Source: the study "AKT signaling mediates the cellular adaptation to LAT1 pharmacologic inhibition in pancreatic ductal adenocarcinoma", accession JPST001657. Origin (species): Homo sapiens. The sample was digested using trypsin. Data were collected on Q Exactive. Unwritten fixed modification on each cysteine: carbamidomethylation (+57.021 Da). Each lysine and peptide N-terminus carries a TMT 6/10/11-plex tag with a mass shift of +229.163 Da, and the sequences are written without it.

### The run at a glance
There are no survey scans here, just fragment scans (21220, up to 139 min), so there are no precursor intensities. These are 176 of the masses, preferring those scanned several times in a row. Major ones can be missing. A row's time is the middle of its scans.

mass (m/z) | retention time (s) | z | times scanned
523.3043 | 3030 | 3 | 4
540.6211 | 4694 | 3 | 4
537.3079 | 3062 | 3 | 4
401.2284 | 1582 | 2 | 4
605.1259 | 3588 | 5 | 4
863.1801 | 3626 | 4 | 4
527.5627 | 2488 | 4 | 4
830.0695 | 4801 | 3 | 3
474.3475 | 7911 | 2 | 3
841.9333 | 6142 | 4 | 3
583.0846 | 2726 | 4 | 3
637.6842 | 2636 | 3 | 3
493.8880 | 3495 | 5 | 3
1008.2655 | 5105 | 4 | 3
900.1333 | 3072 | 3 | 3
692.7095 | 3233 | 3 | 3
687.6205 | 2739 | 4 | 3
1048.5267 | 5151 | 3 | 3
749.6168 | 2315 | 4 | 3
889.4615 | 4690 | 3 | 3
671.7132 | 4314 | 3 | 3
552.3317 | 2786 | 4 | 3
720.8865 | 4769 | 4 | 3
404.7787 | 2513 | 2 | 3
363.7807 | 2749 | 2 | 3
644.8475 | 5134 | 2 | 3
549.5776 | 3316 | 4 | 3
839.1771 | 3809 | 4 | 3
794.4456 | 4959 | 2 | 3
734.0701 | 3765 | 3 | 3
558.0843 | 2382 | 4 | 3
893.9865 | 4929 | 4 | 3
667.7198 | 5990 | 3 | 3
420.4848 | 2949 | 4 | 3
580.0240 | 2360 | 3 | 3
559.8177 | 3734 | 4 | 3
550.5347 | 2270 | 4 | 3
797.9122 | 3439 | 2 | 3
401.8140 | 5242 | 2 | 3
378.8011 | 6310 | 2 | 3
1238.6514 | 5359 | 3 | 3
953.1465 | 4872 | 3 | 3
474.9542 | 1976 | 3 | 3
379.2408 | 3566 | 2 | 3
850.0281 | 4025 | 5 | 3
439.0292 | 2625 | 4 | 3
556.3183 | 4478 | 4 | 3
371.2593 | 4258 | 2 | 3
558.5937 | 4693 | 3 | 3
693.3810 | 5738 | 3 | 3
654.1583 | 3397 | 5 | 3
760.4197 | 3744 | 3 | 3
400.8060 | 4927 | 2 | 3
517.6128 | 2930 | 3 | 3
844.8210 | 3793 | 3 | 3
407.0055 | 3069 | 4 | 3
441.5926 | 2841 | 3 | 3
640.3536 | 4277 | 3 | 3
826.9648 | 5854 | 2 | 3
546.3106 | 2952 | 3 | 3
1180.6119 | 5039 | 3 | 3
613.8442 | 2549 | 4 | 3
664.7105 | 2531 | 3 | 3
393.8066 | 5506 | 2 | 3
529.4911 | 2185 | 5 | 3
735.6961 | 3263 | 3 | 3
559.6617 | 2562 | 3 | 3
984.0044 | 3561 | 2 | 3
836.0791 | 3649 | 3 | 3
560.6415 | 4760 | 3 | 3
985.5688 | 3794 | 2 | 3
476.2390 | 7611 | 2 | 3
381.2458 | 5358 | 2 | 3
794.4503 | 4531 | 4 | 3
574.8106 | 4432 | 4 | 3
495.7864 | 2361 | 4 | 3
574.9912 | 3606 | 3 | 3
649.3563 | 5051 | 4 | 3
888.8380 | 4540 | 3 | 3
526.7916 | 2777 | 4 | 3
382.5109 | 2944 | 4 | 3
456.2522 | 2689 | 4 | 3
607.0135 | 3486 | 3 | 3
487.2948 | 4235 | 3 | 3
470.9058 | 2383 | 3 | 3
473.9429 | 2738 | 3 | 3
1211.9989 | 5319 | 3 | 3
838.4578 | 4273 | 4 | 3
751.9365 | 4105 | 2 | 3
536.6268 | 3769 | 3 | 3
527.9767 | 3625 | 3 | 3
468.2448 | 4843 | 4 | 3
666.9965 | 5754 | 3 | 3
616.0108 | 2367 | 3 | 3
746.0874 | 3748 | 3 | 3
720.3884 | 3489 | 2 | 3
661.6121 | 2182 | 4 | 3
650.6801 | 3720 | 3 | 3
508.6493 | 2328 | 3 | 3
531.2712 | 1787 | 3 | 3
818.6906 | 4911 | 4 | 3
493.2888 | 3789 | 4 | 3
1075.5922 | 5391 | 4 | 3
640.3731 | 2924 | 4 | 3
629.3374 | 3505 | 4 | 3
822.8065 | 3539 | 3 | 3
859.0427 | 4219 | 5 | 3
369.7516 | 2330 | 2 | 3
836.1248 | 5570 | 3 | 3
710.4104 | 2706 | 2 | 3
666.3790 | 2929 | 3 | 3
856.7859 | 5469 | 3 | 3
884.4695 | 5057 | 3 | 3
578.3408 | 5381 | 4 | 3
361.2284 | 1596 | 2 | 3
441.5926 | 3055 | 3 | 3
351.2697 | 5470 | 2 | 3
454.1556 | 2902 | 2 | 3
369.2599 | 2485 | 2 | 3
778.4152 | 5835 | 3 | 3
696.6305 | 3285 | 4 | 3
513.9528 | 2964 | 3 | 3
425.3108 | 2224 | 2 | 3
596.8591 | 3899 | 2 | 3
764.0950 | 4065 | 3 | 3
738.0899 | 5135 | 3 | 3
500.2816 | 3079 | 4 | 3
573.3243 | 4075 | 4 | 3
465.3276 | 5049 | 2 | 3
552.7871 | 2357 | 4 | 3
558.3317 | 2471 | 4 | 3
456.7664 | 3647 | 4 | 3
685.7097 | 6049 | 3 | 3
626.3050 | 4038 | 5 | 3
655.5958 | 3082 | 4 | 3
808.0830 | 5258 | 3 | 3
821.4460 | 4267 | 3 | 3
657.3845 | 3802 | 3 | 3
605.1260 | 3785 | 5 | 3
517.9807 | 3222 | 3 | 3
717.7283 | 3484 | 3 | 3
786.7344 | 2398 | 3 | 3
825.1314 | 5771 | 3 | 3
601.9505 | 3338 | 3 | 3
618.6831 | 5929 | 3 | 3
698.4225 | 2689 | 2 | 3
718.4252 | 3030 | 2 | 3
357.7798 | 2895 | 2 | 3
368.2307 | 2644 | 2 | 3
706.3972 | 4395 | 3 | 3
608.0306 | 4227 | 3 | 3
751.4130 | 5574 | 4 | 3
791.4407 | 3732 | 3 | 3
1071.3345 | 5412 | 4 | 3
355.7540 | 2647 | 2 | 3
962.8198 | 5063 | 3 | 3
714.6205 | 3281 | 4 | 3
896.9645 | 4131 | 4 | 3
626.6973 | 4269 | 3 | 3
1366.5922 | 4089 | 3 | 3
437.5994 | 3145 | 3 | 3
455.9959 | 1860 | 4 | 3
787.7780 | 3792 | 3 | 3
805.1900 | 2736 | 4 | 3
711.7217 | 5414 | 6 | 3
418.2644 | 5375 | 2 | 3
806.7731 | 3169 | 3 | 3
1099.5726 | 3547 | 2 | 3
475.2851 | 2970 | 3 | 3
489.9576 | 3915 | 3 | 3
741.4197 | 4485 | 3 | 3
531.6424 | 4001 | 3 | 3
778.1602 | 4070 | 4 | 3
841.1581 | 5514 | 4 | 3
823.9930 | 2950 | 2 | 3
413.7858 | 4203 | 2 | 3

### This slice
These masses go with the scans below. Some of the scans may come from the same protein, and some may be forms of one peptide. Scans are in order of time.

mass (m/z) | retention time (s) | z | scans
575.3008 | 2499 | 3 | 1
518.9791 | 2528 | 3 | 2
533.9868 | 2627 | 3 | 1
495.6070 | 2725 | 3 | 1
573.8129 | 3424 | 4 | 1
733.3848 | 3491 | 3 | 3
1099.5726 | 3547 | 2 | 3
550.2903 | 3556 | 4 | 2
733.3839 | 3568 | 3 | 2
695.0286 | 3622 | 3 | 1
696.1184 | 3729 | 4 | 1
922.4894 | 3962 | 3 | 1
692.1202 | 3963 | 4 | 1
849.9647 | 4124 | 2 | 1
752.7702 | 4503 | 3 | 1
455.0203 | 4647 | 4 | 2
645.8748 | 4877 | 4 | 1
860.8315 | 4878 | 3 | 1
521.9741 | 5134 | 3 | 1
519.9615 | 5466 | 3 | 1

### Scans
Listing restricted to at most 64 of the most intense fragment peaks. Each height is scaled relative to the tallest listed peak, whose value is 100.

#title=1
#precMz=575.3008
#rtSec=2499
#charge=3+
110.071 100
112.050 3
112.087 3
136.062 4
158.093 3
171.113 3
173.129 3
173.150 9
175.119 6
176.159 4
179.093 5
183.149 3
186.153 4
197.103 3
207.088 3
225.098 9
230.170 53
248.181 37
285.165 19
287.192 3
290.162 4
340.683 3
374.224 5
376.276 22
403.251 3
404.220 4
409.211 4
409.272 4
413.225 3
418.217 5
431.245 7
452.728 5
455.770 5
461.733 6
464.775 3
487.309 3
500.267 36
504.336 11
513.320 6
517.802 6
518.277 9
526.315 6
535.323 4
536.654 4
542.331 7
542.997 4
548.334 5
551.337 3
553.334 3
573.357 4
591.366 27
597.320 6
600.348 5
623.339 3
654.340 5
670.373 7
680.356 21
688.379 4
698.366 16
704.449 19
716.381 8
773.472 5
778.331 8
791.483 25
Annotation: y1 +K (376.276); y2 +Q (504.336); y3 +S (591.366); y4 +L (704.449); y5 +S (791.483); y6++ +H (464.775); b1 +G (287.192); b2 +S (374.224); b3 +G (431.245); y2-NH3 (487.309); y3-H2O (573.357); y5-H2O (773.472); y6-H2O++ (455.770); b4-H3PO4 (500.267); b5-H3PO4 (597.320); b6-H3PO4 (698.366); b6-H2O (778.331); b7-H3PO4++ (418.217); b8-H3PO4++ (461.733); b9-H3PO4++ (518.277); a3 (403.251); internal HS-CO (197.103); internal HS-H2O (207.088); internal HS (225.098); imm(H) (110.071); intact tag (230.170)
Top candidate: GSGS[+79.9663]PTHSLSQK - strong

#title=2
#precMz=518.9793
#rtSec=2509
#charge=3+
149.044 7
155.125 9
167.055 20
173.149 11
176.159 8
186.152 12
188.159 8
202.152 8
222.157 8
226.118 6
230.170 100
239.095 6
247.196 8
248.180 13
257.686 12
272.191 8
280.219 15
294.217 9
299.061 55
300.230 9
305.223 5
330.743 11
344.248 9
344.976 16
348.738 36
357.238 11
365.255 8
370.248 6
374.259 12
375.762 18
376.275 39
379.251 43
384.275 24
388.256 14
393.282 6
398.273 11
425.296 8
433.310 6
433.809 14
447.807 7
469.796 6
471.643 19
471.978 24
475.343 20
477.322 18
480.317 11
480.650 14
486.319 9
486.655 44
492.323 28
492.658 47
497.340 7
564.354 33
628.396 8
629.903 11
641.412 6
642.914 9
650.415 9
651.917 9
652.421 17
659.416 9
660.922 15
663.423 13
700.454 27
Annotation: y1 +K (376.275); y2 +V (475.343); y4 +PQ (700.454); b1++ +K (294.217); b3-H3PO4++ (379.251); precursor-H3PO4+++ (486.319); intact tag (230.170)
Top candidate: KTS[+79.9663]PQVK - strong

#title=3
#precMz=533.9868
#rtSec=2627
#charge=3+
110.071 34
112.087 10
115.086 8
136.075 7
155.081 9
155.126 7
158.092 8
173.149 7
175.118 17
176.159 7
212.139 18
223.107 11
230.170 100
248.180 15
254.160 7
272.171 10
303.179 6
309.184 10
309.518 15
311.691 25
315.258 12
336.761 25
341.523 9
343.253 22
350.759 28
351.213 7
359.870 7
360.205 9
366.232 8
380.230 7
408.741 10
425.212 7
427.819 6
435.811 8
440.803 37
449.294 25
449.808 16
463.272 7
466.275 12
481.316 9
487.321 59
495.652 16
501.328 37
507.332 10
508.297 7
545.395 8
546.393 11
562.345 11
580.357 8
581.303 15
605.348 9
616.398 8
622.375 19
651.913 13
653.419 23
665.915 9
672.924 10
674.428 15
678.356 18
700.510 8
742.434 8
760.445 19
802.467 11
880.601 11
Annotation: y1 +R (175.118); y2 +P (272.171); y5 +PPR (622.375); y5++ (311.691); b1 +L (343.253); b2 +K (700.510); b2++ (350.759); y1-NH3 (158.092); y2-H2O (254.160); y4-NH3 (508.297); y5-NH3 (605.348); y5-NH3++ (303.179); y7-H3PO4 (802.467); b4-H3PO4 (880.601); b4-H3PO4++ (440.803); a1 (315.258); precursor-H3PO4+++ (501.328); internal PPR (351.213); imm(R-NH3) (112.087); intact tag (230.170)
Top candidate: LKPT[+79.9663]PPRPR - very strong

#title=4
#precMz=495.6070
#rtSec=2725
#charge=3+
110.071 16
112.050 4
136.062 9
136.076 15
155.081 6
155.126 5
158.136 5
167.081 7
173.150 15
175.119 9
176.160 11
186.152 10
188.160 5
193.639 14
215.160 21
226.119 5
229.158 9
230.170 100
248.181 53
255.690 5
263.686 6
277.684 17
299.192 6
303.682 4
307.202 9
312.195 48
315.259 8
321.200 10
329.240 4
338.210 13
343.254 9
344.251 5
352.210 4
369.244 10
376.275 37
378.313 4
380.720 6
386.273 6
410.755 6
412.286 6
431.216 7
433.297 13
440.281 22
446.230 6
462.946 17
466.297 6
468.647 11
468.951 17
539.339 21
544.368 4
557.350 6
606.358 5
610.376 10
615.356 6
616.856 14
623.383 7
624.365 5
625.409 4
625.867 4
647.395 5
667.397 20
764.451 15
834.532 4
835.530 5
Annotation: y1 +K (376.275); y2 +Y (539.339); y3 +A (610.376); y4 +G (667.397); y5 +P (764.451); b1 +R (386.273); b1++ (193.639); b2++ +A (229.158); b3++ +P (277.684); b2-NH3 (440.281); b4-H3PO4 (623.383); b4-H3PO4++ (312.195); precursor-H3PO4+++ (462.946); internal PGA (226.119); imm(Y) (136.076); intact tag (230.170)
Top candidate: RAPS[+79.9663]PGAYK - very strong

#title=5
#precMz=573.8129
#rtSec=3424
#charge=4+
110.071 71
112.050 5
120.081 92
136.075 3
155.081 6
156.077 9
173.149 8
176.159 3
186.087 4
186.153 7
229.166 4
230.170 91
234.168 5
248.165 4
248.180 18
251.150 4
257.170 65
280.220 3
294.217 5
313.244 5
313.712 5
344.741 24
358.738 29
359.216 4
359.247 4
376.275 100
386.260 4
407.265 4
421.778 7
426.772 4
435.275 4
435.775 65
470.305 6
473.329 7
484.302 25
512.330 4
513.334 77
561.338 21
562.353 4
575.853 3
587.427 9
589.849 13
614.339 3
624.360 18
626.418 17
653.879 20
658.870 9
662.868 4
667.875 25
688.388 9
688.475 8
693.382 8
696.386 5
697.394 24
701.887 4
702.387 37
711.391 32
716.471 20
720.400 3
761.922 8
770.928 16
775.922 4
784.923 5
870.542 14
Annotation: nothing assigned
Top candidate: none found

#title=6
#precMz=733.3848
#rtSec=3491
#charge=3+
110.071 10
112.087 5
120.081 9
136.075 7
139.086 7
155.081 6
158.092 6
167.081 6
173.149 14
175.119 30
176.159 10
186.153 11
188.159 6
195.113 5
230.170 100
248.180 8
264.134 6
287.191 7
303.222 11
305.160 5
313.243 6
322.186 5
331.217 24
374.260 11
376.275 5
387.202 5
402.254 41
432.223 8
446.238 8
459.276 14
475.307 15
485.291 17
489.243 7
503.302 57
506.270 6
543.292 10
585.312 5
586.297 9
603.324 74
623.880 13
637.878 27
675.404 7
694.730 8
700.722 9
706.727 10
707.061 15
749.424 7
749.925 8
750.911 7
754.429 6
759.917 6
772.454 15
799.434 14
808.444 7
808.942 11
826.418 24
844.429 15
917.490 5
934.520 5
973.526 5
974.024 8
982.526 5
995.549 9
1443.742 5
Annotation: y1 +R (175.119); y2 +F (322.186); y4 +PS (506.270); y5 +P (603.324); b1 +T (331.217); b2 +A (402.254); b3 +T (503.302); b6 +PPG (754.429); b7 +Y (917.490); b8++ +K (637.878); y1-NH3 (158.092); y2-NH3 (305.160); y4-NH3 (489.243); y5-H2O (585.312); y5-NH3 (586.297); y8-H3PO4 (826.418); y12-H3PO4++ (750.911); y13-H3PO4++ (799.434); b3-H2O (485.291); b11-H3PO4++ (749.424); a1 (303.222); a2 (374.260); a3 (475.307); precursor-H3PO4+++ (700.722); internal PG (155.081); internal PP (195.113); internal PGYK (675.404); internal PPGYK (772.454); imm(R-NH3) (112.087); imm(F) (120.081); imm(Y) (136.075); intact tag (230.170); b11-H3PO4++ 13C (749.925)
Top candidate: TATPPGYKPGS[+79.9663]PPSFR - very strong

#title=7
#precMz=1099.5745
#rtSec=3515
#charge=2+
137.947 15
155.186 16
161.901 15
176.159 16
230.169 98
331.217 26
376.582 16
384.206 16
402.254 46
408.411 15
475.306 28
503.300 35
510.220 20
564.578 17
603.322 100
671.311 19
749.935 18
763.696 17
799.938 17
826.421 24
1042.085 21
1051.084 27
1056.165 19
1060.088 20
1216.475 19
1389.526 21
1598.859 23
Same neutral mass as scan 6, at another charge and at about the same time. Shared peaks include scan 6's b1, b2, b3 and y5.
Annotation: y5 (603.322); b1 +T (331.217); b2 +A (402.254); b3 +T (503.300); y8-H3PO4 (826.421); a3 (475.306); intact tag (230.169)
Top candidate: TATPPGYKPGS[+79.9663]PPSFR - strong

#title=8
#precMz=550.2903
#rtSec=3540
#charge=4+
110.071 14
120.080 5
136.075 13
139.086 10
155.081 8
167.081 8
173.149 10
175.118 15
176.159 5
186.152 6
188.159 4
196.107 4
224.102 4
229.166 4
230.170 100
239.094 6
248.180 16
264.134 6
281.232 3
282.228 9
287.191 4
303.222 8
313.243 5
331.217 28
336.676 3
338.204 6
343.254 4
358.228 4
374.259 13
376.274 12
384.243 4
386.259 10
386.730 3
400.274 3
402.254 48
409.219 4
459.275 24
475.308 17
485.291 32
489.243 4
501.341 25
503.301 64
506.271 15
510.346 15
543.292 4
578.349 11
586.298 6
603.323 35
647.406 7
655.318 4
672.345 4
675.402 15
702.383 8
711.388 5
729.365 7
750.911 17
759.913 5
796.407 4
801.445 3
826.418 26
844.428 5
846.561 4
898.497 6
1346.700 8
The same neutral mass as scan 6, at another charge. Recurring here: that scan's b1, b2, b3, y1, y4 and y5.
Annotation: y1 +R (175.118); y3 +SF (409.219); y4 +P (506.271); y5 +P (603.323); b1 +T (331.217); b2 +A (402.254); b3 +T (503.301); y3-H2O++ (196.107); y4-NH3 (489.243); y5-NH3 (586.298); y6-H3PO4 (672.345); y6-H3PO4++ (336.676); y7-H3PO4 (729.365); y8-H3PO4 (826.418); y11-H3PO4++ (702.383); y12-H3PO4++ (750.911); b2-H2O (384.243); b3-H2O (485.291); a1 (303.222); a2 (374.259); a3 (475.308); internal PG (155.081); internal GYK (578.349); internal PGYK (675.402); imm(F) (120.080); imm(Y) (136.075); intact tag (230.170)
Top candidate: TATPPGYKPGS[+79.9663]PPSFR - very strong

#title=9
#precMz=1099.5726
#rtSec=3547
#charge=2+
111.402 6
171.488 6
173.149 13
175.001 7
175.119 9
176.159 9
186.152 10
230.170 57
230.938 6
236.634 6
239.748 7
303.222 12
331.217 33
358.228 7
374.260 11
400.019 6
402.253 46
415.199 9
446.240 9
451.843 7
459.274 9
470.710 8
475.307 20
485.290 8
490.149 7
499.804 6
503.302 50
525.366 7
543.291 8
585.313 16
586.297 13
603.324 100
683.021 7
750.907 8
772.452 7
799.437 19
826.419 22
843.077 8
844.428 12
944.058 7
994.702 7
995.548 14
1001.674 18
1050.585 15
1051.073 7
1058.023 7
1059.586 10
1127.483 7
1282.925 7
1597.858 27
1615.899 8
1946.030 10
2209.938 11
Same neutral mass as scan 8, at another charge and at about the same time. Recurring here: scan 8's b1, b2, b3, y1 and y5.
Annotation: y1 +R (175.119); y5 (603.324); b1 +T (331.217); b2 +A (402.253); b3 +T (503.302); y5-H2O (585.313); y5-NH3 (586.297); y8-H3PO4 (826.419); y12-H3PO4++ (750.907); y13-H3PO4 (1597.858); y13-H3PO4++ (799.437); b3-H2O (485.290); a1 (303.222); a2 (374.260); a3 (475.307); precursor-H3PO4++ (1050.585); internal PPGY (415.199); internal PPGYK (772.452); intact tag (230.170)
Top candidate: TATPPGYKPGS[+79.9663]PPSFR - strong

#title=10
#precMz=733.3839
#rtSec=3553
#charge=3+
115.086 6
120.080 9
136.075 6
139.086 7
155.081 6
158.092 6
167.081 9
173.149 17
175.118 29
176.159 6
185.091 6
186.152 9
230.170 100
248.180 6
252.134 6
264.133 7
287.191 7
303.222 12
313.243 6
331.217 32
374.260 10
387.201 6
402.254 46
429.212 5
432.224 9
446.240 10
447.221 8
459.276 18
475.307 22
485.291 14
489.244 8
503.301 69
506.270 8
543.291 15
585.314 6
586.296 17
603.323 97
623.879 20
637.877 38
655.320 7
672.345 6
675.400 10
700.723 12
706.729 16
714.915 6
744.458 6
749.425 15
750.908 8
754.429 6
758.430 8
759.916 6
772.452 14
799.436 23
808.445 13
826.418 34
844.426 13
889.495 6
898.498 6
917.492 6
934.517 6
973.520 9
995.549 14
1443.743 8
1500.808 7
Same neutral mass as scan 9, at another charge and at about the same time. Shared peaks include scan 9's b1, b2, b3, y1 and y5.
Annotation: y1 +R (175.118); y4 +PSF (506.270); y5 +P (603.323); b1 +T (331.217); b2 +A (402.254); b3 +T (503.301); b6 +PPG (754.429); b7 +Y (917.492); b8++ +K (637.877); b10++ +PG (714.915); y1-NH3 (158.092); y4-NH3 (489.244); y5-H2O (585.314); y5-NH3 (586.296); y6-H3PO4 (672.345); y8-H3PO4 (826.418); y12-H3PO4 (1500.808); y12-H3PO4++ (750.908); y13-H3PO4++ (799.436); b3-H2O (485.291); b11-H3PO4++ (749.425); a1 (303.222); a2 (374.260); a3 (475.307); a7 (889.495); precursor-H3PO4+++ (700.723); internal PG (155.081); internal PS-H2O (167.081); internal PS (185.091); internal PPG (252.134); internal PPSF (429.212); internal PGYK (675.400); internal PPGYK (772.452); imm(F) (120.080); imm(Y) (136.075); intact tag (230.170)
Top candidate: TATPPGYKPGS[+79.9663]PPSFR - very strong

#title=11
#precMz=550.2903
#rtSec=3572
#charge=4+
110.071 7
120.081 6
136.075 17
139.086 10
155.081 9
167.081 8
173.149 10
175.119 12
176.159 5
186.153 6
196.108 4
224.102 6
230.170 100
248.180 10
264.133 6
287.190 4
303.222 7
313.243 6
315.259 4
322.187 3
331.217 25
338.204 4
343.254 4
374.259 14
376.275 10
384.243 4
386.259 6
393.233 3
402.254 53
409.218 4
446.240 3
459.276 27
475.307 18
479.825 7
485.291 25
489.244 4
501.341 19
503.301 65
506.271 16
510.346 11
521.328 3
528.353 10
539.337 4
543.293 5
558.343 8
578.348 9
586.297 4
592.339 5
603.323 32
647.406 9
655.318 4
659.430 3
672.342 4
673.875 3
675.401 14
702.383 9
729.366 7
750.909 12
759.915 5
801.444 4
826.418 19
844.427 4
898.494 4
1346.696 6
Same precursor as scan 8. Shared peaks include that scan's b1, b2, b3, y1, y3, y4 and y5.
Annotation: y1 +R (175.119); y2 +F (322.187); y3 +S (409.218); y4 +P (506.271); y5 +P (603.323); b1 +T (331.217); b2 +A (402.254); b3 +T (503.301); y3-H2O++ (196.108); y4-NH3 (489.244); y5-NH3 (586.297); y6-H3PO4 (672.342); y7-H3PO4 (729.366); y8-H3PO4 (826.418); y9-H3PO4++ (592.339); y10-H3PO4++ (673.875); y11-H3PO4++ (702.383); y12-H3PO4++ (750.909); b2-H2O (384.243); b3-H2O (485.291); a1 (303.222); a2 (374.259); a3 (475.307); internal PG (155.081); internal YK (521.328); internal GYK (578.348); internal PGYK (675.401); imm(F) (120.081); imm(Y) (136.075); intact tag (230.170)
Top candidate: TATPPGYKPGS[+79.9663]PPSFR - very strong

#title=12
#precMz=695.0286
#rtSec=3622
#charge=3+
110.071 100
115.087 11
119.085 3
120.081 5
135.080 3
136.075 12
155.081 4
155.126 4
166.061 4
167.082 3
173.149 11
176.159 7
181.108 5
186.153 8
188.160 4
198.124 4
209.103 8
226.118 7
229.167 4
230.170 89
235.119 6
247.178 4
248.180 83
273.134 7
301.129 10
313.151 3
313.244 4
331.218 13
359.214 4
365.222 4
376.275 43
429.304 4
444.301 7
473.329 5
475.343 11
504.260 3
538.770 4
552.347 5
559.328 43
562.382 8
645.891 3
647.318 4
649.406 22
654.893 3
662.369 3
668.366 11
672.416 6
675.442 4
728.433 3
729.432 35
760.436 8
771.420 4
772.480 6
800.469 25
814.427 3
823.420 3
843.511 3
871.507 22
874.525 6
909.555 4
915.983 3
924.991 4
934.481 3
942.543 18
Annotation: y1 +K (376.275); y3 +LW (675.442); y5 +PH (909.555); y6++ +S[+79.9663] (538.770); b1 +E (359.214); b5 (647.318); b8++ +GFR (504.260); a1 (331.218); precursor-H3PO4+++ (662.369); imm(H) (110.071); imm(F) (120.081); intact tag (230.170)
Top candidate: ESGGSGFRS[+79.9663]PHLWK - moderate

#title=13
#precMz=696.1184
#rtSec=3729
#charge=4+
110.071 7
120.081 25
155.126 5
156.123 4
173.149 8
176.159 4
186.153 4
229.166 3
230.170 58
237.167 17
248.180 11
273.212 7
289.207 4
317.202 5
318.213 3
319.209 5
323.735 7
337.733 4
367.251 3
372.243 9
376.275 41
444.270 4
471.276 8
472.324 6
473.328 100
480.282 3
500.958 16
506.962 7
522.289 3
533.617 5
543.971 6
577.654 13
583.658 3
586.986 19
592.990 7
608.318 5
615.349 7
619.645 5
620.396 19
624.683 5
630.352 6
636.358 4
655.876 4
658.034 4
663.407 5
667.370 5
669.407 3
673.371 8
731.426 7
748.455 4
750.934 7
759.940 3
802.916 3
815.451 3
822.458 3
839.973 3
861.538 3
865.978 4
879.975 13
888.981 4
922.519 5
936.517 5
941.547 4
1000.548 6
Annotation: y1 +K (376.275); y2 +P (473.328); y2++ (237.167); y3 +F (620.396); y4 +Q (748.455); y5 +L (861.538); y10++ (839.973); b1 +S (317.202); b2++ +K (337.733); y4-NH3 (731.426); y11-NH3++ (888.981); b3-H3PO4++ (372.243); a1 (289.207); imm(F) (120.081); intact tag (230.170)
Top candidate: SKS[+79.9663]M[+15.9949]DKSDEELQFPK - strong

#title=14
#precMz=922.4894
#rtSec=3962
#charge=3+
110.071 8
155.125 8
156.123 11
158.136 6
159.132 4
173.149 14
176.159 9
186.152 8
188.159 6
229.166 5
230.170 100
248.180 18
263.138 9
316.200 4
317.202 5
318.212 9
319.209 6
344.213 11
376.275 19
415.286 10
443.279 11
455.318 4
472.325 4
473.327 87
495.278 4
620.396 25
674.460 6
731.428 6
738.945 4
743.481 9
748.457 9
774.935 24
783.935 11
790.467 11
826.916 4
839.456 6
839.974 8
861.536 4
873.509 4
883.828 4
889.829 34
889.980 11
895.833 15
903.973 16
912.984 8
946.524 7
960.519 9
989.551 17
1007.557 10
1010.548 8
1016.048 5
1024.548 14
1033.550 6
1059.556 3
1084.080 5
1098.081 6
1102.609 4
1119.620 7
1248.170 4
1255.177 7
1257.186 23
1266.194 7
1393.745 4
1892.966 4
Against scan 13, this peptide measures about 16.00 Da lighter. Shared peaks include scan 13's b1, y1, y2, y3, y4, y5 and y10++.
Annotation: y1 +K (376.275); y2 +P (473.327); y3 +F (620.396); y4 +Q (748.457); y5 +L (861.536); y7 +EE (1119.620); y10++ +KSD (839.974); b1 +S (317.202); b2 +K (674.460); y2-H2O (455.318); y4-NH3 (731.428); b3-H3PO4 (743.481); b5-H3PO4 (989.551); b5-H3PO4++ (495.278); b8-H3PO4++ (774.935); b9-H3PO4++ (839.456); b10-H3PO4++ (903.973); b11-H3PO4++ (960.519); b12-H3PO4++ (1024.548); b13-H3PO4++ (1098.081); precursor-H3PO4+++ (889.829); intact tag (230.170)
Top candidate: SKS[+79.9663]MDKSDEELQFPK - very strong

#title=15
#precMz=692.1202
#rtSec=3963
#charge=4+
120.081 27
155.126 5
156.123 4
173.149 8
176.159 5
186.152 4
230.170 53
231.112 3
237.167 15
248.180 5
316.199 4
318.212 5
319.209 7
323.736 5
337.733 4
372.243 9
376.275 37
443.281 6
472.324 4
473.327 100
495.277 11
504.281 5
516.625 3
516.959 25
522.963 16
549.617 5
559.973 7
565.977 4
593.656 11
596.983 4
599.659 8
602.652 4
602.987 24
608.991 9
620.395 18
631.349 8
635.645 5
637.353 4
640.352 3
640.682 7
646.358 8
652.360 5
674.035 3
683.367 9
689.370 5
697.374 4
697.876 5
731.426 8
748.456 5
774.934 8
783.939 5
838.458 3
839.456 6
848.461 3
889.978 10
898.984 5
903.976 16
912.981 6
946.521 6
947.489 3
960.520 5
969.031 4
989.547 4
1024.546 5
The same neutral mass as scan 14, at another charge and at about the same time. The peaks in common include that scan's y1, y2, y3 and y4.
Annotation: y1 +K (376.275); y2 +P (473.327); y2++ (237.167); y3 +F (620.395); y4 +Q (748.456); b2++ +SK (337.733); b8+++ (549.617); b10+++ +EE (635.645); y4-NH3 (731.426); b3-H3PO4++ (372.243); b5-H3PO4 (989.547); b5-H3PO4++ (495.277); b8-H3PO4++ (774.934); b9-H3PO4++ (839.456); b10-H3PO4++ (903.976); b11-H3PO4++ (960.520); b12-H3PO4++ (1024.546); internal KSDE (689.370); imm(F) (120.081); intact tag (230.170)
Top candidate: SKS[+79.9663]MDKSDEELQFPK - moderate; or S[+79.9663]KSMDKSDEELQFPK - very weak

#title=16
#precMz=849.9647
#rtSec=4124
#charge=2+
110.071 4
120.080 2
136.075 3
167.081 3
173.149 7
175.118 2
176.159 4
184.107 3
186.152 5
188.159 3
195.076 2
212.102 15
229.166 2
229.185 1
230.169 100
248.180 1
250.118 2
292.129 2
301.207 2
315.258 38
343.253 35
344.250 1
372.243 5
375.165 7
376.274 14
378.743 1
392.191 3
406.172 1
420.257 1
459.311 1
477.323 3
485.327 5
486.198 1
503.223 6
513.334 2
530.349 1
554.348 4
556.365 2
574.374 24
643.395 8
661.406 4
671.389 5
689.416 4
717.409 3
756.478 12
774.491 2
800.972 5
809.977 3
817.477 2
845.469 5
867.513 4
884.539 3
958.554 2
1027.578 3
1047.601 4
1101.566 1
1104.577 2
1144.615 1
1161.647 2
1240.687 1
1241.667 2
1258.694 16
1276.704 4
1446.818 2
Annotation: y1 +K (376.274); y2 +T (477.323); y3 +P (574.374); b1 +I (343.253); b3 +PN (554.348); b4 +Y (717.409); b5 +Q (845.469); b6 +L (958.554); y2-H2O (459.311); y3-H2O (556.365); y4-H3PO4 (643.395); y5-H3PO4 (756.478); y5-H3PO4++ (378.743); y6-H3PO4 (884.539); y7-H3PO4 (1047.601); y8-H3PO4 (1161.647); y9-H3PO4 (1258.694); b7-H3PO4 (1027.578); a1 (315.258); a4 (689.416); a5 (817.477); precursor-H3PO4++ (800.972); internal PN-CO (184.107); internal PN (212.102); internal YQ (292.129); internal PNY (375.165); internal NYQ (406.172); internal PNYQ (503.223); imm(Y) (136.075); intact tag (230.169)
Top candidate: IPNYQLS[+79.9663]PTK - very strong

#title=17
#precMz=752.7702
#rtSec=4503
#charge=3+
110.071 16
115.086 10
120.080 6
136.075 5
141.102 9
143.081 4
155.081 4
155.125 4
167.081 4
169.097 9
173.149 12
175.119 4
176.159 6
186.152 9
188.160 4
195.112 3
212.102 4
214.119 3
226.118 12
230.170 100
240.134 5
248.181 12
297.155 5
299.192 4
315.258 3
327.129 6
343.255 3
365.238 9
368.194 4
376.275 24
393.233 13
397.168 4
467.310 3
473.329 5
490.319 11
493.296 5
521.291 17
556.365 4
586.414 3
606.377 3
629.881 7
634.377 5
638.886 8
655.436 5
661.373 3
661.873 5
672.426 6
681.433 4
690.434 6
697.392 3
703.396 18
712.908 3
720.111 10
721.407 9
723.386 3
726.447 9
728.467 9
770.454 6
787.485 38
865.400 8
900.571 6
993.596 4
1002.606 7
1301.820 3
Annotation: y1 +K (376.275); y2 +N (490.319); y4 +SI (690.434); y5 +P (787.485); y6 +L (900.571); y9++ +PTK (728.467); b1 +Y (393.233); b2 +Q (521.291); b3 +L (634.377); y4-H2O (672.426); y5-NH3 (770.454); b4-H3PO4 (703.396); b7-H3PO4++ (629.881); a1 (365.238); a2 (493.296); a3 (606.377); precursor-H3PO4+++ (720.111); internal PTK (556.365); internal KLPS (655.436); imm(Y) (136.075); intact tag (230.170)
Top candidate: YQLS[+79.9663]PTKLPSINK - strong; or YQLSPT[+79.9663]KLPSINK - very weak

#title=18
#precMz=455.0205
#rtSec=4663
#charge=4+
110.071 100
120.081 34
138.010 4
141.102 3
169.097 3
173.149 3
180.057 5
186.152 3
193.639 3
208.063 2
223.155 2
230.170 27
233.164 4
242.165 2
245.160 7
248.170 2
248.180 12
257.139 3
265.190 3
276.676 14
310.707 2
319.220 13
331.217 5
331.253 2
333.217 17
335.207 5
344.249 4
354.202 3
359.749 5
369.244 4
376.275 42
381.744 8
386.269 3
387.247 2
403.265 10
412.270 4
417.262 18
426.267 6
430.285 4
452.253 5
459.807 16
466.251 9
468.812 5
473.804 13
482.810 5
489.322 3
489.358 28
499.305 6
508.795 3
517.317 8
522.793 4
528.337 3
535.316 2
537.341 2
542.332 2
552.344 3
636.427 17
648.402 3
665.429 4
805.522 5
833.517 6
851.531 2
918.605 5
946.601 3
Annotation: y1 +K (376.275); y2 +I (489.358); y3 +F (636.427); y4++ +H (387.247); b1 +R (386.269); b1++ (193.639); b2++ +P (242.165); b6++ (466.251); b7++ +L (522.793); b3-H3PO4 (552.344); b3-H3PO4++ (276.676); b4-H3PO4 (665.429); b4-H3PO4++ (333.217); b5-H3PO4++ (381.744); b6-H3PO4 (833.517); b6-H3PO4++ (417.262); b7-H3PO4 (946.601); b7-H3PO4++ (473.804); b8-H3PO4++ (542.332); internal PA-CO (141.102); internal PA (169.097); imm(H) (110.071); imm(F) (120.081); intact tag (230.170)
Top candidate: RPS[+79.9663]LPALHFIK - very strong

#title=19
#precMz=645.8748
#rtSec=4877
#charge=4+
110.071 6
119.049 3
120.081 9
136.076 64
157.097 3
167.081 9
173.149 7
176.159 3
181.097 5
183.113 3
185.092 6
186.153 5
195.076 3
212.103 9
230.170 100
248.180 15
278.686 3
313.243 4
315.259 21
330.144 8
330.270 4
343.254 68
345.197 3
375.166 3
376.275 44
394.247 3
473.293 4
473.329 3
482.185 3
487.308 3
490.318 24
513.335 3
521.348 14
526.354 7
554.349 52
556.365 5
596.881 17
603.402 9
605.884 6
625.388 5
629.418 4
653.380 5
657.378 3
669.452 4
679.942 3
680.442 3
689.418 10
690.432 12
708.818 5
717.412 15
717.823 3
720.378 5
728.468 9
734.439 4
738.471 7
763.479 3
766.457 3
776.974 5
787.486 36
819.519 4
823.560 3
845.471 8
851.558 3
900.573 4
Relative to scan 17, this peptide measures about 324.18 Da heavier. Recurring here: scan 17's y1, y2, y4, y5, y6 and y9++. Moved by the same mass: that scan's b1 to 717.412 (b4 here), b2 to 845.471 (b5 here).
Annotation: y1 +K (376.275); y2 +N (490.318); y3 +I (603.402); y4 +S (690.432); y5 +P (787.486); y5++ (394.247); y6 +L (900.573); y7++ +K (629.418); y8++ +T (679.942); y9++ +P (728.468); b1 +I (343.254); b3 +PN (554.349); b4 +Y (717.412); b5 +Q (845.471); y2-NH3 (473.293); y11-H3PO4++ (819.519); a1 (315.259); a3 (526.354); a4 (689.418); internal PS-CO (157.097); internal PS-H2O (167.081); internal PS (185.092); internal PN (212.103); internal PNY (375.166); internal PTK (556.365); internal PTKL (669.452); imm(Y) (136.076); intact tag (230.170); y8++ 13C (680.442)
Top candidate: IPNYQLS[+79.9663]PTKLPSINK - very strong

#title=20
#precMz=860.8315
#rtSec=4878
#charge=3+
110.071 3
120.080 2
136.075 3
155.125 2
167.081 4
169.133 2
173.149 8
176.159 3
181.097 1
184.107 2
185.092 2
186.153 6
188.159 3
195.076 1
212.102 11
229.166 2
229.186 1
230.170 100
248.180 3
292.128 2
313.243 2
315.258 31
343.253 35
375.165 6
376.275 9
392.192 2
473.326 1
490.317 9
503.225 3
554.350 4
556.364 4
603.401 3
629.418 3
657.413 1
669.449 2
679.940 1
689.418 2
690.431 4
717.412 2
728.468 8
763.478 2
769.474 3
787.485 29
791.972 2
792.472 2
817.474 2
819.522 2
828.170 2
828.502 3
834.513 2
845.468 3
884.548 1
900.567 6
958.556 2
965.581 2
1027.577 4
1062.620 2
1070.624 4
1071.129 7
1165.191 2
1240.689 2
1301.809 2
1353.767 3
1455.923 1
The same neutral mass as scan 19, in a different charge state and at about the same time. The peaks in common include scan 19's y2, y3, y4, y5, y6, y7++, y8++ and y9++.
Annotation: y1 +K (376.275); y2 +N (490.317); y3 +I (603.401); y4 +S (690.431); y5 +P (787.485); y6 +L (900.567); y7++ +K (629.418); y8++ +T (679.940); y9 +P (1455.923); y9++ (728.468); b1 +I (343.253); b3 +PN (554.350); b4 +Y (717.412); b5 +Q (845.468); b6 +L (958.556); y5-H2O (769.474); y11-H3PO4++ (819.522); y15-H3PO4++ (1070.624); b7-H3PO4 (1027.577); b10-H3PO4++ (791.972); a1 (315.258); a4 (689.418); a5 (817.474); precursor-H3PO4+++ (828.170); internal PS-H2O (167.081); internal PN-CO (184.107); internal PS (185.092); internal PN (212.102); internal YQ (292.128); internal PNY (375.165); internal PNYQ (503.225); internal PTK (556.364); internal PTKL (669.449); imm(Y) (136.075); intact tag (230.170); b10-H3PO4++ 13C (792.472); precursor-H3PO4+++ 13C (828.502); y15-H3PO4++ 13C (1071.129)
Top candidate: IPNYQLS[+79.9663]PTKLPSINK - very strong

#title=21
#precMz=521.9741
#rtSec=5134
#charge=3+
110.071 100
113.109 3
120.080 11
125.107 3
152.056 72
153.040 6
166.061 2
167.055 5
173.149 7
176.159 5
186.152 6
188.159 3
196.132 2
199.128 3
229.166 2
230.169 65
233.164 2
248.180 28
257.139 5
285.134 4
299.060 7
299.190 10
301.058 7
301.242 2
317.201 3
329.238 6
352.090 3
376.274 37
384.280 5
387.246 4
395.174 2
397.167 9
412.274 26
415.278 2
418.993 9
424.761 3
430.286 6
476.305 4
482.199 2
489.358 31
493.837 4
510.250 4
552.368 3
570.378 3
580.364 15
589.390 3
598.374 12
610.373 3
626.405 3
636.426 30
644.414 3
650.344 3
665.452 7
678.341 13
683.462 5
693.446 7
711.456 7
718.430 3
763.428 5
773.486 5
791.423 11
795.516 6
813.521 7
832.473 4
Against scan 18, this peptide measures about 253.15 Da lighter. Recurring here: that scan's y1, y2, y3 and y4++.
Annotation: y1 +K (376.274); y2 +I (489.358); y3 +F (636.426); y4 +H (773.486); y4++ (387.246); b1 +S[+79.9663] (397.167); b2 +L (510.250); b4 +PA (678.341); b5 +L (791.423); b2-H3PO4 (412.274); b4-H3PO4 (580.364); b5-H3PO4 (693.446); a4 (650.344); a5 (763.428); internal HF-CO (257.139); internal HF (285.134); imm(H) (110.071); imm(F) (120.080); intact tag (230.169)
Top candidate: S[+79.9663]LPALHFIK - very strong

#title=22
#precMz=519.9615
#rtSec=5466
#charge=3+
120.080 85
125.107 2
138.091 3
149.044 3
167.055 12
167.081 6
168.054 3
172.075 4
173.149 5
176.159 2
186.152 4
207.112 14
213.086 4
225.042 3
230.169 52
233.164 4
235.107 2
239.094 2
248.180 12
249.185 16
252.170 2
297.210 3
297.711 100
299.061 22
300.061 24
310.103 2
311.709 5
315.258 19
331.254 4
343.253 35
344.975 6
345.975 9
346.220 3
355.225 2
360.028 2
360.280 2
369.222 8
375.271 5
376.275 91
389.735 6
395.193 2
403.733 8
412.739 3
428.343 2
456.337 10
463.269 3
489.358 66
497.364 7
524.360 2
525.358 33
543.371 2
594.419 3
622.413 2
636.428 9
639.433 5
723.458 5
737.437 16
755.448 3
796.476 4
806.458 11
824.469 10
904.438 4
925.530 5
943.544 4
Annotation: y1 +K (376.275); y2 +I (489.358); y3 +F (636.428); y4 +S (723.458); b1 +I (343.253); b2 +L (456.337); b3-H3PO4 (525.358); b4-H3PO4 (622.413); b5-H3PO4 (737.437); b6-H3PO4 (824.469); b6-H2O (904.438); a1 (315.258); a2 (428.343); internal SF-CO (207.112); internal PD (213.086); internal SF (235.107); imm(F) (120.080); intact tag (230.169)
Top candidate: ILS[+79.9663]PDSFIK - very strong

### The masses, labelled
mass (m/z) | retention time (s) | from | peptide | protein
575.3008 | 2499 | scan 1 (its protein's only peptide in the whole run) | GSGS[+79.9663]PTHSLSQK | PIMREG (rests on one peptide)
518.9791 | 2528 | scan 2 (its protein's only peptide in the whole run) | KTS[+79.9663]PQVK | NKAPD1 (rests on one peptide)
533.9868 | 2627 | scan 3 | LKPT[+79.9663]PPRPR | SPIRE1
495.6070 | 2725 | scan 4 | RAPS[+79.9663]PGAYK | ATN1
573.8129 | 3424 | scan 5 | unknown | -
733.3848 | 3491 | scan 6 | TATPPGYKPGS[+79.9663]PPSFR | ATN1
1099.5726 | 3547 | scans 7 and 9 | TATPPGYKPGS[+79.9663]PPSFR | ATN1
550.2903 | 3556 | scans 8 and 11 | TATPPGYKPGS[+79.9663]PPSFR | ATN1
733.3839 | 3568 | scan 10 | TATPPGYKPGS[+79.9663]PPSFR | ATN1
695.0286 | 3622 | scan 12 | ESGGSGFRS[+79.9663]PHLWK (uncertain) | ABL1 (or a close relative), if the peptide is right
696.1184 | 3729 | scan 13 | SKS[+79.9663]M[+15.9949]DKSDEELQFPK | SPIRE1
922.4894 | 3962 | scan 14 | SKS[+79.9663]MDKSDEELQFPK | SPIRE1
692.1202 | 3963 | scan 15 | SKS[+79.9663]MDKSDEELQFPK (site uncertain) | SPIRE1
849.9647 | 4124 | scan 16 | IPNYQLS[+79.9663]PTK | NBN
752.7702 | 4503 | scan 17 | YQLS[+79.9663]PTKLPSINK (site uncertain) | NBN
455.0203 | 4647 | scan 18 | RPS[+79.9663]LPALHFIK | ABL1
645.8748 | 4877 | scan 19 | IPNYQLS[+79.9663]PTKLPSINK | NBN
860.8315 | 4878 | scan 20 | IPNYQLS[+79.9663]PTKLPSINK | NBN
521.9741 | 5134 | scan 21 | S[+79.9663]LPALHFIK | ABL1
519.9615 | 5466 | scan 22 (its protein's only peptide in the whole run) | ILS[+79.9663]PDSFIK | ASPM (rests on one peptide)

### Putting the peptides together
- Scans 3, 13, 14 and 15: 2 peptides of Protein spire homolog 1 (SPIRE1, Q08AE8). These scans cover residues 359-367 and 676-690 of its 756 residues.
- Scans 4, 6, 7, 8, 9, 10 and 11: 2 peptides of Atrophin-1 (ATN1, P54259). These scans cover residues 642-666 of its 1190 residues.
- Scans 16, 17, 19 and 20: 3 peptides of Nibrin (NBN, O60934). These scans cover residues 426-441 of its 754 residues.
- Scans 18 and 21: 2 peptides of Isoform IB of Tyrosine-protein kinase ABL1 (ABL1, P00519-2). These scans cover residues 14-24 of its 1149 residues. Scan 12 may belong here too.